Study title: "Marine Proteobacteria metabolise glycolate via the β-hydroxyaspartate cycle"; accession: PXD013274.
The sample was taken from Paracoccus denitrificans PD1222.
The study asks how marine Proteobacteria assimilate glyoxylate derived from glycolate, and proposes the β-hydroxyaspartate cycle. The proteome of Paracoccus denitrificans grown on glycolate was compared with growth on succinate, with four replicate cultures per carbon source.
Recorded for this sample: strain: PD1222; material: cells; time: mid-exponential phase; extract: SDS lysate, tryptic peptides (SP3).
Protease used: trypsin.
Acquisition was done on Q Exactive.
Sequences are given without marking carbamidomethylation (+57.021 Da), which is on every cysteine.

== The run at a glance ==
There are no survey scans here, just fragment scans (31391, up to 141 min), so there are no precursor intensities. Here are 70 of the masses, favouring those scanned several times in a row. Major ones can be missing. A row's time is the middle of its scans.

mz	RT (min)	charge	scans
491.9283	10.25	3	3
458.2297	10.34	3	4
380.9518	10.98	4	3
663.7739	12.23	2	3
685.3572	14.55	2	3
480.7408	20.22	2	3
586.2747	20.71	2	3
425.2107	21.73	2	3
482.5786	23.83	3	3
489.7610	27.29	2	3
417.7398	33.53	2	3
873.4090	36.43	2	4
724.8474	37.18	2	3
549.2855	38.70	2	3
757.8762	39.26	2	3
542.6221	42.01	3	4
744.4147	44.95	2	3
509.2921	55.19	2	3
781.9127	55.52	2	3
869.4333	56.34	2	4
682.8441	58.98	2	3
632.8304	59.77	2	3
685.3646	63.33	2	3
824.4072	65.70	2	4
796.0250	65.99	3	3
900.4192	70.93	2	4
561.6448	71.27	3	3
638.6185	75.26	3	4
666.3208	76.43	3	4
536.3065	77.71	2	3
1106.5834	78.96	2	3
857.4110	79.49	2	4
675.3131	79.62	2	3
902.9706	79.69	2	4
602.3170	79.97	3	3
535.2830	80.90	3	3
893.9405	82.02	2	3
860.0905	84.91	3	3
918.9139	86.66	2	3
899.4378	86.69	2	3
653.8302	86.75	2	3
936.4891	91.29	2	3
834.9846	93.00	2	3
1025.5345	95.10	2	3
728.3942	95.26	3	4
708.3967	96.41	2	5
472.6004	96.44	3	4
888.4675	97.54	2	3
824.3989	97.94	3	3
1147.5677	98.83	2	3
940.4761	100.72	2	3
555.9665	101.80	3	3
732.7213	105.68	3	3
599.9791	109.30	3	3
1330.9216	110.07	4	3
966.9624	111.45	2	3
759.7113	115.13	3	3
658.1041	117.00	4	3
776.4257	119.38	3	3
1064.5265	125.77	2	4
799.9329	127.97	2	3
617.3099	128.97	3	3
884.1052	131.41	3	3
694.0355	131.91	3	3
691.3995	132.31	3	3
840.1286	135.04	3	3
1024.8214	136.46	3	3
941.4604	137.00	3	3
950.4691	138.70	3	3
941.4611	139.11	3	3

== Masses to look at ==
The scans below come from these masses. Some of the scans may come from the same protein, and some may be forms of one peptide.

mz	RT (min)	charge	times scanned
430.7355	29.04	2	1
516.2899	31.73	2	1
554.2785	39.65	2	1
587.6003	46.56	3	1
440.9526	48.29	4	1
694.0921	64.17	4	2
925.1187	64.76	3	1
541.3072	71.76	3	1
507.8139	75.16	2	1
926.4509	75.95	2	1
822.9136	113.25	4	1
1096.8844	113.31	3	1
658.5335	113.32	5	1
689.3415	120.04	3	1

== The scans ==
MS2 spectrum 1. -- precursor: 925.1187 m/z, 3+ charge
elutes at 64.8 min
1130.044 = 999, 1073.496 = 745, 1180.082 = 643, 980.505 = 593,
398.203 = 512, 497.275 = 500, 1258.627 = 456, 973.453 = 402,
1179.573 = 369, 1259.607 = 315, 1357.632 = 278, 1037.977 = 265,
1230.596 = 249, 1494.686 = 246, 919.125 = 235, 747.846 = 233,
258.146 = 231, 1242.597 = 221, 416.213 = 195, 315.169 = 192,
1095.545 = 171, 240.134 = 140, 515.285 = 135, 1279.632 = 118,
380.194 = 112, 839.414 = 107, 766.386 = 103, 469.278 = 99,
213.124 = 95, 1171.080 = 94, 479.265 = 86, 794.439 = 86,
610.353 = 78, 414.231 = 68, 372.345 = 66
Peptide: TGVGTVIAEGKEHHDFDGETYILER
Match confidence: 99%
Fragment annotation:
| m/z | ion |
|---|---|
| 240.134 | b3-H2O |
| 258.146 | b3 |
| 315.169 | b4 |
| 398.203 | b5-H2O |
| 416.213 | b5 |
| 497.275 | b6-H2O |
| 515.285 | b6 |
| 610.353 | b7-H2O |
| 747.846 | y12²⁺ |
| 766.386 | b15²⁺ |
| 794.439 | y6 |
| 919.125 | parent-H2O³⁺ |
| 973.453 | y16²⁺ |
| 980.505 | y8 |
| 1037.977 | y17²⁺ |
| 1073.496 | y18²⁺ |
| 1095.545 | y9 |
| 1130.044 | y19²⁺ |
| 1171.080 | y20-NH3²⁺ |
| 1179.573 | y20²⁺ |
| 1180.082 | y20²⁺ M+1 |
| 1242.597 | y10 |
| 1258.627 | y22²⁺ |
| 1357.632 | y11 |
| 1494.686 | y12 |

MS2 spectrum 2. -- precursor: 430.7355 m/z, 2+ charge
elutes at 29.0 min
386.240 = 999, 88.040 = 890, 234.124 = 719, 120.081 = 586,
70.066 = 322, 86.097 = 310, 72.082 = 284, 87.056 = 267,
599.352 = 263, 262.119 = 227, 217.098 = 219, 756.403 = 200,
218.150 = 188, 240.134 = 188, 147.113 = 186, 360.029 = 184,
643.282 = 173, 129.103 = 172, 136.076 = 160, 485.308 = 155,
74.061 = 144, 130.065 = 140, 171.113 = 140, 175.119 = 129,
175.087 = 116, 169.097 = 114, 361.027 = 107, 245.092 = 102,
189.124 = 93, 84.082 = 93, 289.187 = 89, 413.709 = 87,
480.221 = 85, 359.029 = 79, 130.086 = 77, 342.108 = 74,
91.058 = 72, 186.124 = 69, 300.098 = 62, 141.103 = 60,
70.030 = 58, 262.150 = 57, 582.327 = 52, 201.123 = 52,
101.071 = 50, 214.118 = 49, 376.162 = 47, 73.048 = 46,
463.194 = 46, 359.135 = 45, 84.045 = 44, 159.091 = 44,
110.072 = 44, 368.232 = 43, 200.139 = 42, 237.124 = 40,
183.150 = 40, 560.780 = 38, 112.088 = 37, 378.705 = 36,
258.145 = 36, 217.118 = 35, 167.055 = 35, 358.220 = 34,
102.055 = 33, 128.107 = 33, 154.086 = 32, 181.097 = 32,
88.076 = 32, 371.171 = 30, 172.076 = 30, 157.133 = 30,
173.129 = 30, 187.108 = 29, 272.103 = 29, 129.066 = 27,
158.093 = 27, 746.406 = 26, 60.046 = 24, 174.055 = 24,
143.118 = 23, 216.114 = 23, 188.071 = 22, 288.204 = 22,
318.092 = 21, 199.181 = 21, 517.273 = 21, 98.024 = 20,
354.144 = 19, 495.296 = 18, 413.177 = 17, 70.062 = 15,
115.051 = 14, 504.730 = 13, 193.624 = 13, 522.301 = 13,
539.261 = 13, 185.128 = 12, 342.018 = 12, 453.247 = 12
Peptide: NFNVPAAK
Match confidence: 99%
Fragment annotation:
| m/z | ion |
|---|---|
| 70.066 | imm. P |
| 72.082 | imm. V |
| 84.082 | imm. K-NH3 |
| 87.056 | a1 |
| 120.081 | imm. F |
| 129.103 | y1-H2O |
| 130.086 | y1-NH3 |
| 141.103 | internal PA-CO |
| 147.113 | y1 |
| 169.097 | internal PA |
| 186.124 | internal NV-CO |
| 193.624 | y4²⁺ |
| 200.139 | y2-H2O |
| 201.123 | y2-NH3 |
| 214.118 | internal NV |
| 218.150 | y2 |
| 234.124 | a2 |
| 240.134 | internal PAA |
| 245.092 | b2-NH3 |
| 262.119 | b2 |
| 289.187 | y3 |
| 359.135 | b3-NH3 |
| 368.232 | y4-H2O |
| 376.162 | b3 |
| 386.240 | y4 |
| 485.308 | y5 |
| 582.327 | y6-NH3 |
| 599.352 | y6 |

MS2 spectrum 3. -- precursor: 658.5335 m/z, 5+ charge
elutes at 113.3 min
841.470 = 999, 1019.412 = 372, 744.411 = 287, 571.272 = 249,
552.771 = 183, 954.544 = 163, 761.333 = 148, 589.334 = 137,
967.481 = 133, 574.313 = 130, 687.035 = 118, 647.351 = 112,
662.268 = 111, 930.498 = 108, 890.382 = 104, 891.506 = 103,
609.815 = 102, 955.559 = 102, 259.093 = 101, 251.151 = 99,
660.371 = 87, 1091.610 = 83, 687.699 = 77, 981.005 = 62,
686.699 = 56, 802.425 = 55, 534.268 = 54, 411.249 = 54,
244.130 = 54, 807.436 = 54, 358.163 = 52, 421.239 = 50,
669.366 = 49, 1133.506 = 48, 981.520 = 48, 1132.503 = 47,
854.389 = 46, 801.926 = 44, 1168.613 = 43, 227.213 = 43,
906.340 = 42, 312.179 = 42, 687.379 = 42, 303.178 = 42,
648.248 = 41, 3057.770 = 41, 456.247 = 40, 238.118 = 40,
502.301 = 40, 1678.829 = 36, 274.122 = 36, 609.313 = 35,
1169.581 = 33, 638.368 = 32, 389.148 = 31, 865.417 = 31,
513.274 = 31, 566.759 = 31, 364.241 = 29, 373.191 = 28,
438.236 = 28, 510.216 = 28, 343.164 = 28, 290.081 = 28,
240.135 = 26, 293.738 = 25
Peptide: ICVCEVEEIVPTGSLDPDAIHLPGIYVHR
Match confidence: 99%
Fragment annotation:
| m/z | ion |
|---|---|
| 251.151 | internal IH |
| 259.093 | internal EE |
| 274.122 | b2 |
| 290.081 | internal CE |
| 312.179 | y2 |
| 343.164 | internal PTGS |
| 358.163 | internal EVE |
| 373.191 | b3 |
| 389.148 | internal VCE |
| 411.249 | y3 |
| 421.239 | y7²⁺ |
| 456.247 | internal PTGSL |
| 534.268 | internal PDAIH |
| 571.272 | internal PTGSLD |
| 574.313 | y4 |
| 638.368 | y11²⁺ |
| 647.351 | internal PDAIHL |
| 662.268 | b5 |
| 686.699 | y19³⁺ |
| 687.035 | y19³⁺ M+1 |
| 687.379 | y12-NH3²⁺ |
| 744.411 | y6 |
| 761.333 | b6 |
| 801.926 | y14²⁺ |
| 802.425 | y14²⁺ M+1 |
| 841.470 | y7 |
| 890.382 | b7 |
| 930.498 | y17²⁺ |
| 954.544 | y8 |
| 981.005 | y18²⁺ |
| 1019.412 | b8 |
| 1091.610 | y9 |
| 1132.503 | b9 |
| 1133.506 | b9 M+1 |
Likely also present: FPDLPVIEGAEFASGAAGVK (3+), giving y6 502.301, y7 589.334, y8 660.371, b6 669.366, y9 807.436

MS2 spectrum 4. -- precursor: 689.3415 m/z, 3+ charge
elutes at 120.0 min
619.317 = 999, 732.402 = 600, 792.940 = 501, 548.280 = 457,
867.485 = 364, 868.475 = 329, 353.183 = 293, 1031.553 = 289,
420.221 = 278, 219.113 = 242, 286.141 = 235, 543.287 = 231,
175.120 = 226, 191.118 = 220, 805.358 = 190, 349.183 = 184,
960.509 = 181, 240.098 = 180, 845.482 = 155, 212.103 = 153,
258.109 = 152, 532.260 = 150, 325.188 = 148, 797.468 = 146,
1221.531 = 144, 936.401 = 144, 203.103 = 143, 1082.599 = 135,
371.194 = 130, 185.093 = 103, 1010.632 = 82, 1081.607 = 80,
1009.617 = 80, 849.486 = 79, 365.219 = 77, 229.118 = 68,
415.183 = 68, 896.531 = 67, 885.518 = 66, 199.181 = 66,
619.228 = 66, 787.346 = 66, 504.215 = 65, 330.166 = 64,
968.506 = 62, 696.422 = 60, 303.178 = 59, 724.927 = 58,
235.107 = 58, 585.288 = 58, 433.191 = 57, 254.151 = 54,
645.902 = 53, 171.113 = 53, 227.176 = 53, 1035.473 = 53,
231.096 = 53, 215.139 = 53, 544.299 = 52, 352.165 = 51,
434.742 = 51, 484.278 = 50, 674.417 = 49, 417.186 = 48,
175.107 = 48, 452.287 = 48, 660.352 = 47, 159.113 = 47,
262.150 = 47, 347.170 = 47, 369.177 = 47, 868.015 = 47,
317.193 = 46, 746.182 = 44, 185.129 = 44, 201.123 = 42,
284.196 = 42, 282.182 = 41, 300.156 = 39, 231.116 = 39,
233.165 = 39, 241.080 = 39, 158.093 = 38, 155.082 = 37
Peptide: TTTEVASDMVADILAQASSR
Match confidence: 99%
Fragment annotation:
| m/z | ion |
|---|---|
| 158.093 | y1-NH3 |
| 171.113 | internal VA |
| 175.107 | a2 |
| 175.120 | y1 |
| 185.093 | b2-H2O |
| 185.129 | internal LA |
| 199.181 | internal IL-CO |
| 201.123 | internal EV-CO |
| 203.103 | b2 |
| 227.176 | internal IL |
| 229.118 | internal EV |
| 231.096 | internal TE |
| 231.116 | internal MV |
| 262.150 | y2 |
| 286.141 | b3-H2O |
| 300.156 | internal EVA |
| 330.166 | internal TEV |
| 349.183 | y3 |
| 415.183 | b4-H2O |
| 420.221 | y4 |
| 433.191 | b4 |
| 532.260 | b5 |
| 548.280 | y5 |
| 585.288 | b6-H2O |
| 619.317 | y6 |
| 732.402 | y7 |
| 787.346 | b8-H2O |
| 805.358 | b8 |
| 845.482 | y8 |
| 936.401 | b9 |
| 960.509 | y9 |
| 1031.553 | y10 |
| 1035.473 | b10 |
| 1221.531 | b12 |

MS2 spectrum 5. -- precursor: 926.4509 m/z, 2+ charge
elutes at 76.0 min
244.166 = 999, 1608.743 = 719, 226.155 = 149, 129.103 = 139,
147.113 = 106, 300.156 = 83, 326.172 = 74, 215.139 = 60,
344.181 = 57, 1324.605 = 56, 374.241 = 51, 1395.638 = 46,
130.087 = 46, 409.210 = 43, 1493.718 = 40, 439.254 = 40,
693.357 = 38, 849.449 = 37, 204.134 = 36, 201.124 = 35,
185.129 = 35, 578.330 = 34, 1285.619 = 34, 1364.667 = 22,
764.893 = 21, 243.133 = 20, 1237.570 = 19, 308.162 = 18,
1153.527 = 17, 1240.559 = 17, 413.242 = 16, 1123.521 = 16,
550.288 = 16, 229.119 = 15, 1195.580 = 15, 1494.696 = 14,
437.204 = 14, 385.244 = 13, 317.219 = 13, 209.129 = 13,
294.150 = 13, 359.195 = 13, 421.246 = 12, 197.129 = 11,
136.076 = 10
Peptide: ELTIASNNCGVDGFGLGK
Match confidence: 99%
Fragment annotation:
| m/z | ion |
|---|---|
| 129.103 | y1-H2O |
| 130.087 | y1-NH3 |
| 147.113 | y1 |
| 204.134 | y2 |
| 215.139 | a2 |
| 243.133 | b2 |
| 317.219 | y3 |
| 326.172 | b3-H2O |
| 344.181 | b3 |
| 374.241 | y4 |
| 439.254 | b4-H2O |
| 578.330 | y6 |
| 693.357 | y7 |
| 849.449 | y9 |
| 1123.521 | y11 |
| 1237.570 | y12 |
| 1324.605 | y13 |
| 1395.638 | y14 |

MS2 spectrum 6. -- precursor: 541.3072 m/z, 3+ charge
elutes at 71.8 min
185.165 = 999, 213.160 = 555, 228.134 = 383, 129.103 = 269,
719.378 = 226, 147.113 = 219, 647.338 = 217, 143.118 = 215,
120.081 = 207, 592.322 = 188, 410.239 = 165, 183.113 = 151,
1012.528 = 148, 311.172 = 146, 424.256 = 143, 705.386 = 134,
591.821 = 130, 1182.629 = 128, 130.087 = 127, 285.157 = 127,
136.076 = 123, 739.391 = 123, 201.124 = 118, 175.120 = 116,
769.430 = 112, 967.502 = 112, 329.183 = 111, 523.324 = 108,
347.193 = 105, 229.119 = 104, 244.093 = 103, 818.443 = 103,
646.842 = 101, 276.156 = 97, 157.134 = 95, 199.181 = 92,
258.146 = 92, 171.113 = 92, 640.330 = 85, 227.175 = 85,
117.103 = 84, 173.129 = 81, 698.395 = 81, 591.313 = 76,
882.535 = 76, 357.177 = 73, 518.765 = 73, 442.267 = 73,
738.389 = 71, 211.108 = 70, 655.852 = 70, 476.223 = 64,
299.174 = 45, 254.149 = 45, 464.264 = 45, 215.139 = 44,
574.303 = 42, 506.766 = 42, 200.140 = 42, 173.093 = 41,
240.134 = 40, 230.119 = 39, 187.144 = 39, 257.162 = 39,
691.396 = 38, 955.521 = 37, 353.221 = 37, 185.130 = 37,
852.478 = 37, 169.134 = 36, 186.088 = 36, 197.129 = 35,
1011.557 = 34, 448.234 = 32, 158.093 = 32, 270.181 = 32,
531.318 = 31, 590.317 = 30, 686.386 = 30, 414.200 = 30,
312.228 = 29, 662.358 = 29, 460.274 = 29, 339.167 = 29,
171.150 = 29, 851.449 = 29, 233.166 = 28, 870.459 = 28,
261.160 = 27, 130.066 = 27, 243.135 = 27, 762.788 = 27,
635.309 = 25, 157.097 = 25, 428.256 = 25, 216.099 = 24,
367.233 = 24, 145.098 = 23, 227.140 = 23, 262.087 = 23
Peptide: VLVQGLGHVGMALAEK
Match confidence: 99%
Fragment annotation:
| m/z | ion |
|---|---|
| 129.103 | y1-H2O |
| 130.066 | y2-NH3²⁺ |
| 130.087 | y1-NH3 |
| 143.118 | internal GL-CO |
| 147.113 | y1 |
| 157.097 | internal VG |
| 157.134 | internal AL-CO |
| 158.093 | internal QG-CO |
| 171.113 | internal GL |
| 185.130 | internal AL |
| 185.165 | a2 |
| 186.088 | internal QG |
| 200.140 | internal VQ-CO |
| 213.160 | b2 |
| 228.134 | internal VQ |
| 258.146 | y2-H2O |
| 276.156 | y2 |
| 285.157 | internal VQG |
| 299.174 | internal QGL |
| 312.228 | b3 |
| 329.183 | y3-H2O |
| 347.193 | y3 |
| 442.267 | y4-H2O |
| 460.274 | y4 |
| 506.766 | y10²⁺ |
| 531.318 | y5 |
| 591.821 | y12²⁺ |
| 592.322 | y12²⁺ M+1 |
| 646.842 | y13-H2O²⁺ |
| 647.338 | y13-NH3²⁺ |
| 655.852 | y13²⁺ |
| 662.358 | y6 |
| 705.386 | y14²⁺ |
| 719.378 | y7 |
| 818.443 | y8 |
| 955.521 | y9 |
| 1012.528 | y10 |
| 1182.629 | y12 |

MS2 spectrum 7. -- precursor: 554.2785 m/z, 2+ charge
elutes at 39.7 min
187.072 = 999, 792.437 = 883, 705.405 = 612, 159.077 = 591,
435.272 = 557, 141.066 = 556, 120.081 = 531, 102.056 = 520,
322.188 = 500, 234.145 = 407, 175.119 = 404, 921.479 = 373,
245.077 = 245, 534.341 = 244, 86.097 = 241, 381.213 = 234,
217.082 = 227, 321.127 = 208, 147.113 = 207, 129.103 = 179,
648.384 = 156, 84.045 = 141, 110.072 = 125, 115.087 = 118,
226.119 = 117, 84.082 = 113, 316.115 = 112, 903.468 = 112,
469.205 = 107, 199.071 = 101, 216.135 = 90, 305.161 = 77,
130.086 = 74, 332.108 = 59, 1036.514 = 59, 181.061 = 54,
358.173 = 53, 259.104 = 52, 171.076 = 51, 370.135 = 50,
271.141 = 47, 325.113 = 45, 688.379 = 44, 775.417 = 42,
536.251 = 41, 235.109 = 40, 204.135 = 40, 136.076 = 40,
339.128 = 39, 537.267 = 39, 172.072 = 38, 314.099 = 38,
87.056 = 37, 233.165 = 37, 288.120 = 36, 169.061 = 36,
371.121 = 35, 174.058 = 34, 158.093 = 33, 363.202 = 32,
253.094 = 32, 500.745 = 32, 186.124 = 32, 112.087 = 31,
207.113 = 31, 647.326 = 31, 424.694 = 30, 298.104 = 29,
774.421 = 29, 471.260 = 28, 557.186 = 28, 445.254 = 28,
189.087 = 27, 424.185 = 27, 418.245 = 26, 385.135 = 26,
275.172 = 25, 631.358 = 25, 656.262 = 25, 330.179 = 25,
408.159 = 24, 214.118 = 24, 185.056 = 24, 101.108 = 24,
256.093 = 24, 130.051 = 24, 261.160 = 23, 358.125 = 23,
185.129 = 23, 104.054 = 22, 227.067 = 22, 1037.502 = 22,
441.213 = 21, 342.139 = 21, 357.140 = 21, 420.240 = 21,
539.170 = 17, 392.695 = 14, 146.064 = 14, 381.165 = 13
Peptide: ADESGNVIFR
Match confidence: 90%
Fragment annotation:
| m/z | ion |
|---|---|
| 84.045 | imm. E-H2O |
| 86.097 | imm. L/I |
| 87.056 | imm. N |
| 102.056 | imm. E |
| 112.087 | imm. R-NH3 |
| 120.081 | imm. F |
| 158.093 | y1-NH3 |
| 159.077 | a2 |
| 169.061 | b2-H2O |
| 172.072 | internal GN |
| 175.119 | y1 |
| 186.124 | internal NV-CO |
| 187.072 | b2 |
| 189.087 | internal ES-CO |
| 199.071 | internal ES-H2O |
| 214.118 | internal NV |
| 217.082 | internal ES |
| 227.067 | internal DE-H2O |
| 233.165 | internal IF-CO |
| 245.077 | internal DE |
| 259.104 | internal SGN |
| 261.160 | internal IF |
| 271.141 | internal GNV |
| 288.120 | a3 |
| 298.104 | b3-H2O |
| 305.161 | y2-NH3 |
| 314.099 | internal DES-H2O |
| 316.115 | b3 |
| 322.188 | y2 |
| 332.108 | internal DES |
| 358.173 | internal SGNV |
| 385.135 | b4-H2O |
| 418.245 | y3-NH3 |
| 435.272 | y3 |
| 534.341 | y4 |
| 557.186 | b6-NH3 |
| 631.358 | y5-NH3 |
| 648.384 | y5 |
| 688.379 | y6-NH3 |
| 705.405 | y6 |
| 774.421 | y7-H2O |
| 775.417 | y7-NH3 |
| 792.437 | y7 |
| 903.468 | y8-H2O |
| 921.479 | y8 |
| 1036.514 | y9 |

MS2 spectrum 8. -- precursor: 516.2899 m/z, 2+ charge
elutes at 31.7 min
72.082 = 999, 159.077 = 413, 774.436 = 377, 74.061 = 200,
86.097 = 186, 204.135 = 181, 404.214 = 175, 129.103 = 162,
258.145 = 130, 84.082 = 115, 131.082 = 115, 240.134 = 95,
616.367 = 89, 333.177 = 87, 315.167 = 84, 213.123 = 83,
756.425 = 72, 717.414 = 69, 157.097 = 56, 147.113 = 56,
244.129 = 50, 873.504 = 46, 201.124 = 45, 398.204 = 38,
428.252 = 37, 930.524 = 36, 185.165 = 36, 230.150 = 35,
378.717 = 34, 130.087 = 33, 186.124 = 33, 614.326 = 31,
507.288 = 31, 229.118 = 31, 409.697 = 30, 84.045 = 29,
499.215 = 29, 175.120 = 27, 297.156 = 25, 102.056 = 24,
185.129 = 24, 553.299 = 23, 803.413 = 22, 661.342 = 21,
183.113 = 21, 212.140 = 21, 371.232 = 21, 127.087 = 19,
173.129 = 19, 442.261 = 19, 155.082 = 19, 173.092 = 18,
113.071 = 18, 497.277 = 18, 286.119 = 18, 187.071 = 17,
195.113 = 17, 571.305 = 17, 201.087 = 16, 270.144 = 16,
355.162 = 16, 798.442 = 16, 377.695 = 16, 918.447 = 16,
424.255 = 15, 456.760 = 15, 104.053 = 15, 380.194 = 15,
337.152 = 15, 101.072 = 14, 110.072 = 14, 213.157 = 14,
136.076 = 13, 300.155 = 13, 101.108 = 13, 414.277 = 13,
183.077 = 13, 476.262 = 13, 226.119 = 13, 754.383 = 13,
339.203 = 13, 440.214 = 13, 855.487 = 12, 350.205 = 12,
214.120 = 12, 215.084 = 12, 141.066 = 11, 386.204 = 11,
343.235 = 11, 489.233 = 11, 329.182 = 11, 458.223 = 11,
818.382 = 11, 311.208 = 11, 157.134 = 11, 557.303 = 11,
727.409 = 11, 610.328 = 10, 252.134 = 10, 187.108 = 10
Peptide: TGVGTVIAEGK
Match confidence: 99%
Fragment annotation:
| m/z | ion |
|---|---|
| 72.082 | imm. V |
| 74.061 | a1 |
| 84.045 | imm. E-H2O |
| 84.082 | imm. K-NH3 |
| 86.097 | imm. L/I |
| 101.108 | imm. K |
| 102.056 | imm. E |
| 129.103 | y1-H2O |
| 130.087 | y1-NH3 |
| 131.082 | a2 |
| 141.066 | b2-H2O |
| 147.113 | y1 |
| 157.097 | internal GV |
| 157.134 | internal IA-CO |
| 159.077 | b2 |
| 173.092 | internal AE-CO |
| 173.129 | internal TV-CO |
| 183.077 | internal AE-H2O |
| 183.113 | internal TV-H2O |
| 185.129 | internal IA |
| 186.124 | y2-H2O |
| 187.071 | internal EG |
| 187.108 | y2-NH3 |
| 201.087 | internal AE |
| 201.124 | internal TV |
| 204.135 | y2 |
| 214.120 | internal GVG |
| 230.150 | a3 |
| 240.134 | b3-H2O |
| 258.145 | b3 |
| 297.156 | b4-H2O |
| 315.167 | b4 |
| 333.177 | y3 |
| 350.205 | y7-H2O²⁺ |
| 371.232 | internal GTVI |
| 378.717 | y8-H2O²⁺ |
| 386.204 | y4-H2O |
| 398.204 | b5-H2O |
| 404.214 | y4 |
| 428.252 | y9-H2O²⁺ |
| 456.760 | y10-H2O²⁺ |
| 497.277 | b6-H2O |
| 507.288 | parent-H2O²⁺ |
| 616.367 | y6 |
| 717.414 | y7 |
| 756.425 | y8-H2O |
| 774.436 | y8 |
| 855.487 | y9-H2O |
| 873.504 | y9 |
| 930.524 | y10 |

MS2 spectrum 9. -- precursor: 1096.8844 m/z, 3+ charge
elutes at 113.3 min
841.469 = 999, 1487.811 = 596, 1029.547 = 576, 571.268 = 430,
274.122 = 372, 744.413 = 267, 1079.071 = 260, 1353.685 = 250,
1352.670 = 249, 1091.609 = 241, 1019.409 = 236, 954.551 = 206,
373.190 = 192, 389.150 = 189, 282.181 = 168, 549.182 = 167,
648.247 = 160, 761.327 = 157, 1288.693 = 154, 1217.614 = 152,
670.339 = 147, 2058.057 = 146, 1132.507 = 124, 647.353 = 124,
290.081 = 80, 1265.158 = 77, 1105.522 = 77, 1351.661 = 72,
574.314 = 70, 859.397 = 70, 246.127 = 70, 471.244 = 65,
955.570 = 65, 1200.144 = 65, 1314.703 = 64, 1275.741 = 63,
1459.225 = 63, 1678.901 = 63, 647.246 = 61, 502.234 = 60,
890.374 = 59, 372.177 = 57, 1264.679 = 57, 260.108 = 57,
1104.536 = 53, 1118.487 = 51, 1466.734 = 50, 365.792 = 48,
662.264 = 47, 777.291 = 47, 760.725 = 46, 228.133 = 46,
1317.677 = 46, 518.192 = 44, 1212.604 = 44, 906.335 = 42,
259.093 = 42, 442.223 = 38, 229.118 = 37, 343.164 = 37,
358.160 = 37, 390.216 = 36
The same neutral mass as scan 3, in a different charge state and at about the same time. Recurring here: that scan's b7, b8, b9, y4, y6, y7, y8 and y9.
Peptide: ICVCEVEEIVPTGSLDPDAIHLPGIYVHR
Match confidence: 98%
Fragment annotation:
| m/z | ion |
|---|---|
| 229.118 | internal EV |
| 246.127 | a2 |
| 259.093 | internal EE |
| 260.108 | internal CV |
| 274.122 | b2 |
| 290.081 | internal CE |
| 343.164 | internal PTGS |
| 358.160 | internal EVE |
| 372.177 | internal EEI |
| 373.190 | b3 |
| 389.150 | internal VCE |
| 471.244 | internal VEEI |
| 518.192 | internal CEVE |
| 549.182 | internal CVCE |
| 571.268 | internal PTGSLD |
| 574.314 | y4 |
| 647.353 | internal PDAIHL |
| 662.264 | b5 |
| 744.413 | y6 |
| 761.327 | b6 |
| 841.469 | y7 |
| 890.374 | b7 |
| 954.551 | y8 |
| 1019.409 | b8 |
| 1029.547 | y19²⁺ |
| 1079.071 | y20²⁺ |
| 1091.609 | y9 |
| 1132.507 | b9 |
| 1200.144 | y22²⁺ |
| 1264.679 | y23²⁺ |
| 1275.741 | y11 |
| 1487.811 | y13 |
| 2058.057 | y19 |

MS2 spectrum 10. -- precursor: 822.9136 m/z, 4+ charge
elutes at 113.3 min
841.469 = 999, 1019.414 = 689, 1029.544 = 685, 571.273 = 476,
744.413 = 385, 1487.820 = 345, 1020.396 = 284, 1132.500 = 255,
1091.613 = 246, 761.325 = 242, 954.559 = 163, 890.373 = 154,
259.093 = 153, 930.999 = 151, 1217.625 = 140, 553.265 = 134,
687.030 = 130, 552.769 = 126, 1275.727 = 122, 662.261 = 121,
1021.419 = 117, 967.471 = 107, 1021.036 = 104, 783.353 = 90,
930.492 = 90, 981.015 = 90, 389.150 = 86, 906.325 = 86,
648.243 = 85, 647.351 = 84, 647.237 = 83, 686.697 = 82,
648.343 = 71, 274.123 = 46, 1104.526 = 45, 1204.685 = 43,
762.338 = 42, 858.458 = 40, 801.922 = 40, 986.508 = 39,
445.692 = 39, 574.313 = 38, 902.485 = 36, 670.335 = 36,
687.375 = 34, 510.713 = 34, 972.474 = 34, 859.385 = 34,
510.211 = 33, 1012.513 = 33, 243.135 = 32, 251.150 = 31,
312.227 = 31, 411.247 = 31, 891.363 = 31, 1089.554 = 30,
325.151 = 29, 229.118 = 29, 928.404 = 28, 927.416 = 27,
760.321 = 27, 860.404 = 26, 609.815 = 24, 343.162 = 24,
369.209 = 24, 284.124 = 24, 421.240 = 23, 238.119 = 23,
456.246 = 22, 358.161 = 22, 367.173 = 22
Same neutral mass as scan 3, at another charge and at about the same time. Shared peaks include that scan's y7, y7²⁺, y8, y9, y14²⁺, y17²⁺, y18²⁺ and y19³⁺.
Peptide: ICVCEVEEIVPTGSLDPDAIHLPGIYVHR
Match confidence: 99%
Fragment annotation:
| m/z | ion |
|---|---|
| 229.118 | internal EV |
| 243.135 | internal EI |
| 251.150 | internal IH |
| 259.093 | internal EE |
| 274.123 | b2 |
| 284.124 | internal PDA |
| 343.162 | internal PTGS |
| 358.161 | internal EVE |
| 389.150 | internal VCE |
| 411.247 | y3 |
| 421.240 | y7²⁺ |
| 456.246 | internal PTGSL |
| 571.273 | internal PTGSLD |
| 574.313 | y4 |
| 647.351 | internal PDAIHL |
| 662.261 | b5 |
| 686.697 | y19³⁺ |
| 687.030 | y19³⁺ M+1 |
| 687.375 | y12-NH3²⁺ |
| 744.413 | y6 |
| 761.325 | b6 |
| 801.922 | y14²⁺ |
| 841.469 | y7 |
| 858.458 | y15²⁺ |
| 890.373 | b7 |
| 930.492 | y17²⁺ |
| 930.999 | y17²⁺ M+1 |
| 954.559 | y8 |
| 981.015 | y18²⁺ |
| 1019.414 | b8 |
| 1021.036 | y19-NH3²⁺ |
| 1029.544 | y19²⁺ |
| 1091.613 | y9 |
| 1132.500 | b9 |
| 1204.685 | y10 |
| 1275.727 | y11 |
| 1487.820 | y13 |

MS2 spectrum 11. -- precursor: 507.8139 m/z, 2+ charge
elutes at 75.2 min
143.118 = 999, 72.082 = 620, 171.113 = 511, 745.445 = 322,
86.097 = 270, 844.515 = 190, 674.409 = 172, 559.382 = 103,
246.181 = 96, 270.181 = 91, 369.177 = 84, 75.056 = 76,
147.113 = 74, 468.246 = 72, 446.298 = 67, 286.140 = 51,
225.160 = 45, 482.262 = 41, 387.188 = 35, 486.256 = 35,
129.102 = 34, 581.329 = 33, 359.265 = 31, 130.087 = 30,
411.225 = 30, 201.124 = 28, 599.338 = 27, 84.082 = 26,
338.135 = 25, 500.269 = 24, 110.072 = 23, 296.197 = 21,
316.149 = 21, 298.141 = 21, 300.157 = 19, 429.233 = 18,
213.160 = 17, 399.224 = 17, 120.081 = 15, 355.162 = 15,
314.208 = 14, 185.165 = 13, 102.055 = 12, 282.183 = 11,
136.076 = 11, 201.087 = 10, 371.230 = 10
Peptide: GIVADLSIVK
Match confidence: 99%
Fragment annotation:
| m/z | ion |
|---|---|
| 72.082 | imm. V |
| 84.082 | imm. K-NH3 |
| 86.097 | imm. L/I |
| 129.102 | y1-H2O |
| 130.087 | y1-NH3 |
| 143.118 | a2 |
| 147.113 | y1 |
| 171.113 | b2 |
| 185.165 | internal IV-CO |
| 201.124 | internal LS |
| 213.160 | internal IV |
| 246.181 | y2 |
| 270.181 | b3 |
| 286.140 | internal VAD |
| 296.197 | internal LSI-H2O |
| 298.141 | internal DLS-H2O |
| 300.157 | internal ADL |
| 314.208 | internal LSI |
| 316.149 | internal DLS |
| 359.265 | y3 |
| 387.188 | internal ADLS |
| 399.224 | internal IVAD |
| 429.233 | internal DLSI |
| 446.298 | y4 |
| 559.382 | y5 |
| 674.409 | y6 |
| 745.445 | y7 |
| 844.515 | y8 |

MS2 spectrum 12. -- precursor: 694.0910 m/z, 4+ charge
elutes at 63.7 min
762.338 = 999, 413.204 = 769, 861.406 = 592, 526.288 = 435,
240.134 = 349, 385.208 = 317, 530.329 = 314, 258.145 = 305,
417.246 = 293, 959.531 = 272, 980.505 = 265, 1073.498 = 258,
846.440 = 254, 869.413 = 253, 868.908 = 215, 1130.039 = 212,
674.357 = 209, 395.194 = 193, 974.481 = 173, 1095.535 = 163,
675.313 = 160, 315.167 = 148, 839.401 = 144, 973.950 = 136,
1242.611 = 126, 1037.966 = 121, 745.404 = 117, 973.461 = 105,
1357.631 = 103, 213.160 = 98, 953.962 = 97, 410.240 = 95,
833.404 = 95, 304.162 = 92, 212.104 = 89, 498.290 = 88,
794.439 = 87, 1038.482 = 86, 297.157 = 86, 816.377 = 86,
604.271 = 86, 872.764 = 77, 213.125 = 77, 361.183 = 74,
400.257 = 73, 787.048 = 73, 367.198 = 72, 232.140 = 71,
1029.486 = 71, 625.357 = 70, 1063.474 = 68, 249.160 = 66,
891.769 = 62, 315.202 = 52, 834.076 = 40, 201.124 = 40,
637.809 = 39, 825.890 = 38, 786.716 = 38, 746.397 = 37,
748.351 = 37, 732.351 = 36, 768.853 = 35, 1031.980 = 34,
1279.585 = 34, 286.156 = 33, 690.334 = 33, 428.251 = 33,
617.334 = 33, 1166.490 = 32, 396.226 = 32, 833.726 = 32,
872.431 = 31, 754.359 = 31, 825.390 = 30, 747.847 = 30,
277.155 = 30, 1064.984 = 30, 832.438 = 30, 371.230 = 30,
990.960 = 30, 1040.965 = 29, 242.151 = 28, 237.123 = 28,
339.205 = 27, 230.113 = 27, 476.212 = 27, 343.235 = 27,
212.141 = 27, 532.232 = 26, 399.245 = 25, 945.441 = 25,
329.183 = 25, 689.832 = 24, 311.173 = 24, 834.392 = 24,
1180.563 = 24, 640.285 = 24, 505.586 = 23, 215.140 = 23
Same neutral mass as scan 1, in a different charge state. Shared peaks include scan 1's y9, y10, y11, y12²⁺, y16²⁺, y17²⁺, y18²⁺ and y19²⁺.
Peptide: TGVGTVIAEGKEHHDFDGETYILER
Match confidence: 99%
Fragment annotation:
| m/z | ion |
|---|---|
| 240.134 | b3-H2O |
| 258.145 | b3 |
| 297.157 | b4-H2O |
| 304.162 | y2 |
| 315.167 | b4 |
| 371.230 | internal GTVI |
| 417.246 | y3 |
| 530.329 | y4 |
| 689.832 | parent-NH3⁴⁺ |
| 747.847 | y12²⁺ |
| 748.351 | y12²⁺ M+1 |
| 786.716 | y20³⁺ |
| 787.048 | y20³⁺ M+1 |
| 794.439 | y6 |
| 816.377 | y13²⁺ |
| 839.401 | y22³⁺ |
| 872.431 | y23³⁺ |
| 872.764 | y23³⁺ M+1 |
| 973.461 | y16²⁺ |
| 980.505 | y8 |
| 1031.980 | b20-H2O²⁺ |
| 1037.966 | y17²⁺ |
| 1064.984 | y18-NH3²⁺ |
| 1073.498 | y18²⁺ |
| 1095.535 | y9 |
| 1130.039 | y19²⁺ |
| 1242.611 | y10 |
| 1357.631 | y11 |
Likely also present: SVAGILTAGGVAQSR (2+), giving b5 428.251, y6 617.334, y7 674.357, y9 846.440, y10 959.531

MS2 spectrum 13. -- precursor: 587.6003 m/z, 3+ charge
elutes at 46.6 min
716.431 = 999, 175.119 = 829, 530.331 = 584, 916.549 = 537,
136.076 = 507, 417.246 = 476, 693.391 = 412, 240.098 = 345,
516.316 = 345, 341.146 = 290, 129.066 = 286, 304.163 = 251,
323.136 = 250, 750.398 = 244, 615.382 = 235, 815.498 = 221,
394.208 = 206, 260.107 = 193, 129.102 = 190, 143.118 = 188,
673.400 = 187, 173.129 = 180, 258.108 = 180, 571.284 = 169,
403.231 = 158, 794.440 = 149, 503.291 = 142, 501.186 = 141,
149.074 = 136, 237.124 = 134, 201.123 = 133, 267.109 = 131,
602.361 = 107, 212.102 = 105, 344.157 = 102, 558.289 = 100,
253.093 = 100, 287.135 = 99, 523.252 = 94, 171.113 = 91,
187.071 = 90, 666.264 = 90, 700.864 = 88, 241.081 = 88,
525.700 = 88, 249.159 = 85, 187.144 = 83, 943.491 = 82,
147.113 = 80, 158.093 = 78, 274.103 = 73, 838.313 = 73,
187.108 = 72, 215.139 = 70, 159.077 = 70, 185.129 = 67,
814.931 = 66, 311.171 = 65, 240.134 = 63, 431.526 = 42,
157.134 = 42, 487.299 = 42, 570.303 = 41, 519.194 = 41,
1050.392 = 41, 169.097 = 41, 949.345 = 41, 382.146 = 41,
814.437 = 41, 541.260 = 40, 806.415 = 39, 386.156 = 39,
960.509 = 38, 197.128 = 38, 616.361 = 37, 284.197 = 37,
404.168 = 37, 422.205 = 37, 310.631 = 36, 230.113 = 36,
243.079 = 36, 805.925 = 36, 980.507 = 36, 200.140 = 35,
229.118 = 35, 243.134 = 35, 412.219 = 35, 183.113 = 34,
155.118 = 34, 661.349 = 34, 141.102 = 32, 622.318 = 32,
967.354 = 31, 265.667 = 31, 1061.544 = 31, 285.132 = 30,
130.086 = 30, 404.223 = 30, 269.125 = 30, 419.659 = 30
Compared with scan 12, the neutral mass is about 1012.56 Da lighter. Recurring here: that scan's y2, y3, y4, y6 and y8.
Peptide: EHHDFDGETYILER
Match confidence: 99%
Fragment annotation:
| m/z | ion |
|---|---|
| 136.076 | imm. Y |
| 158.093 | y1-NH3 |
| 175.119 | y1 |
| 265.667 | y4²⁺ |
| 267.109 | b2 |
| 287.135 | y2-NH3 |
| 304.163 | y2 |
| 382.146 | b6-H2O²⁺ |
| 386.156 | b3-H2O |
| 404.168 | b3 |
| 417.246 | y3 |
| 419.659 | b7²⁺ |
| 501.186 | b4-H2O |
| 519.194 | b4 |
| 525.700 | b9-H2O²⁺ |
| 530.331 | y4 |
| 666.264 | b5 |
| 693.391 | y5 |
| 794.440 | y6 |
| 838.313 | b7 |
| 949.345 | b8-H2O |
| 967.354 | b8 |
| 980.507 | y8 |
| 1050.392 | b9-H2O |

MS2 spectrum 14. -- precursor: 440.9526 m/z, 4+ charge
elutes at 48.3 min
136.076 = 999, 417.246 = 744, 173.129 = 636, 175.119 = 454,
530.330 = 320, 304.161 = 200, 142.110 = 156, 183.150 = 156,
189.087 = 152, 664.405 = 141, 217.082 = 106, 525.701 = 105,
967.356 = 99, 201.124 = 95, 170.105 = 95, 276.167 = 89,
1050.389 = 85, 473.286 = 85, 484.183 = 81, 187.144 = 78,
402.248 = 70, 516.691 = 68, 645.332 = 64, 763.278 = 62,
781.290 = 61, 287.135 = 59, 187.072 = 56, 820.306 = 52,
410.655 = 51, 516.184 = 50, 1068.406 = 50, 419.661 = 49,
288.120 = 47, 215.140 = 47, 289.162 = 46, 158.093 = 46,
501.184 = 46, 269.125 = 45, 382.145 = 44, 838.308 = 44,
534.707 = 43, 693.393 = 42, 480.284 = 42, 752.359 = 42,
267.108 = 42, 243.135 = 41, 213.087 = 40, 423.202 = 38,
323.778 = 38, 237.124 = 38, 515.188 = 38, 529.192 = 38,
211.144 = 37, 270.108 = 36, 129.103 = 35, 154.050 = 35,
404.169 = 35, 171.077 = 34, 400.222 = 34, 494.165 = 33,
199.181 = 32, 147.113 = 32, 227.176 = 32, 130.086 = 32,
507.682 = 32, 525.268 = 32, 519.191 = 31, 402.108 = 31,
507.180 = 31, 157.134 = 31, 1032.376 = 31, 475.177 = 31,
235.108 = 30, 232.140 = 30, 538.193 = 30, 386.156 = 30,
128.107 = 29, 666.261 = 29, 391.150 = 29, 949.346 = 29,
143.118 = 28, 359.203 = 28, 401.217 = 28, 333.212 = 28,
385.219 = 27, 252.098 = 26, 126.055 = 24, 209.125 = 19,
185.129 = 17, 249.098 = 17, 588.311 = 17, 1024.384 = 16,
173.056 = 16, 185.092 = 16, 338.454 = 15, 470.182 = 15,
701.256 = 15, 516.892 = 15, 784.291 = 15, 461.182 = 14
Same neutral mass as scan 13, in a different charge state, but 2 min later. The peaks in common include that scan's b7, b7²⁺, b8, y1, y2, y3, y4 and y5.
Peptide: EHHDFDGETYILER
Match confidence: 99%
Fragment annotation:
| m/z | ion |
|---|---|
| 136.076 | imm. Y |
| 158.093 | y1-NH3 |
| 173.056 | internal DG |
| 175.119 | y1 |
| 187.072 | internal GE |
| 199.181 | internal IL-CO |
| 209.125 | y3²⁺ |
| 215.140 | internal LE-CO |
| 227.176 | internal IL |
| 243.135 | internal LE |
| 249.098 | b2-H2O |
| 267.108 | b2 |
| 270.108 | internal GET-H2O |
| 287.135 | y2-NH3 |
| 288.120 | internal GET |
| 304.161 | y2 |
| 382.145 | b6-H2O²⁺ |
| 386.156 | b3-H2O |
| 391.150 | b6²⁺ |
| 400.222 | y3-NH3 |
| 404.169 | b3 |
| 410.655 | b7-H2O²⁺ |
| 417.246 | y3 |
| 419.661 | b7²⁺ |
| 475.177 | b8-H2O²⁺ |
| 484.183 | b8²⁺ |
| 501.184 | b4-H2O |
| 515.188 | internal HDFD |
| 519.191 | b4 |
| 525.701 | b9-H2O²⁺ |
| 530.330 | y4 |
| 534.707 | b9²⁺ |
| 666.261 | b5 |
| 693.393 | y5 |
| 763.278 | b6-H2O |
| 781.290 | b6 |
| 820.306 | b7-H2O |
| 838.308 | b7 |
| 949.346 | b8-H2O |
| 967.356 | b8 |
| 1050.389 | b9-H2O |
| 1068.406 | b9 |

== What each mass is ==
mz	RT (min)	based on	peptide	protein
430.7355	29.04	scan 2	NFNVPAAK	3-oxoacid CoA-transferase, A subunit (A1BB50)
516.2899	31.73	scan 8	TGVGTVIAEGK	3-oxoacid CoA-transferase, A subunit (A1BB50)
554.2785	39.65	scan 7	ADESGNVIFR	3-oxoacid CoA-transferase, A subunit (A1BB50)
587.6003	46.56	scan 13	EHHDFDGETYILER	3-oxoacid CoA-transferase, A subunit (A1BB50)
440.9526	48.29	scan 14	EHHDFDGETYILER	3-oxoacid CoA-transferase, A subunit (A1BB50)
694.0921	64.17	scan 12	TGVGTVIAEGKEHHDFDGETYILER	3-oxoacid CoA-transferase, A subunit (A1BB50)
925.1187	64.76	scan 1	TGVGTVIAEGKEHHDFDGETYILER	3-oxoacid CoA-transferase, A subunit (A1BB50)
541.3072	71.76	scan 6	VLVQGLGHVGMALAEK	Glu/Leu/Phe/Val dehydrogenase, dimerization region (A1BAZ4)
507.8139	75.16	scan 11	GIVADLSIVK	3-oxoacid CoA-transferase, A subunit (A1BB50)
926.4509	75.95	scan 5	ELTIASNNCGVDGFGLGK	3-oxoacid CoA-transferase, A subunit (A1BB50)
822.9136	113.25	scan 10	ICVCEVEEIVPTGSLDPDAIHLPGIYVHR	3-oxoacid CoA-transferase, A subunit (A1BB50)
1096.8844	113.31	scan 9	ICVCEVEEIVPTGSLDPDAIHLPGIYVHR	3-oxoacid CoA-transferase, A subunit (A1BB50)
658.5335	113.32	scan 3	ICVCEVEEIVPTGSLDPDAIHLPGIYVHR	3-oxoacid CoA-transferase, A subunit (A1BB50)
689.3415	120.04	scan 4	TTTEVASDMVADILAQASSR	Glu/Leu/Phe/Val dehydrogenase, dimerization region (A1BAZ4)

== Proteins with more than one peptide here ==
- Scans 1, 2, 3, 5, 7, 8, 9, 10, 11, 12, 13 and 14: 8 peptides of 3-oxoacid CoA-transferase, A subunit (Pden_4683, A1BB50). These scans cover residues 50-67, 125-159, 163-172, 177-184 and 188-216 of its 245 residues.
- Scans 4 and 6: 2 peptides of Glu/Leu/Phe/Val dehydrogenase, dimerization region (Pden_4625, A1BAZ4). These scans cover residues 178-193 and 332-351 of its 355 residues.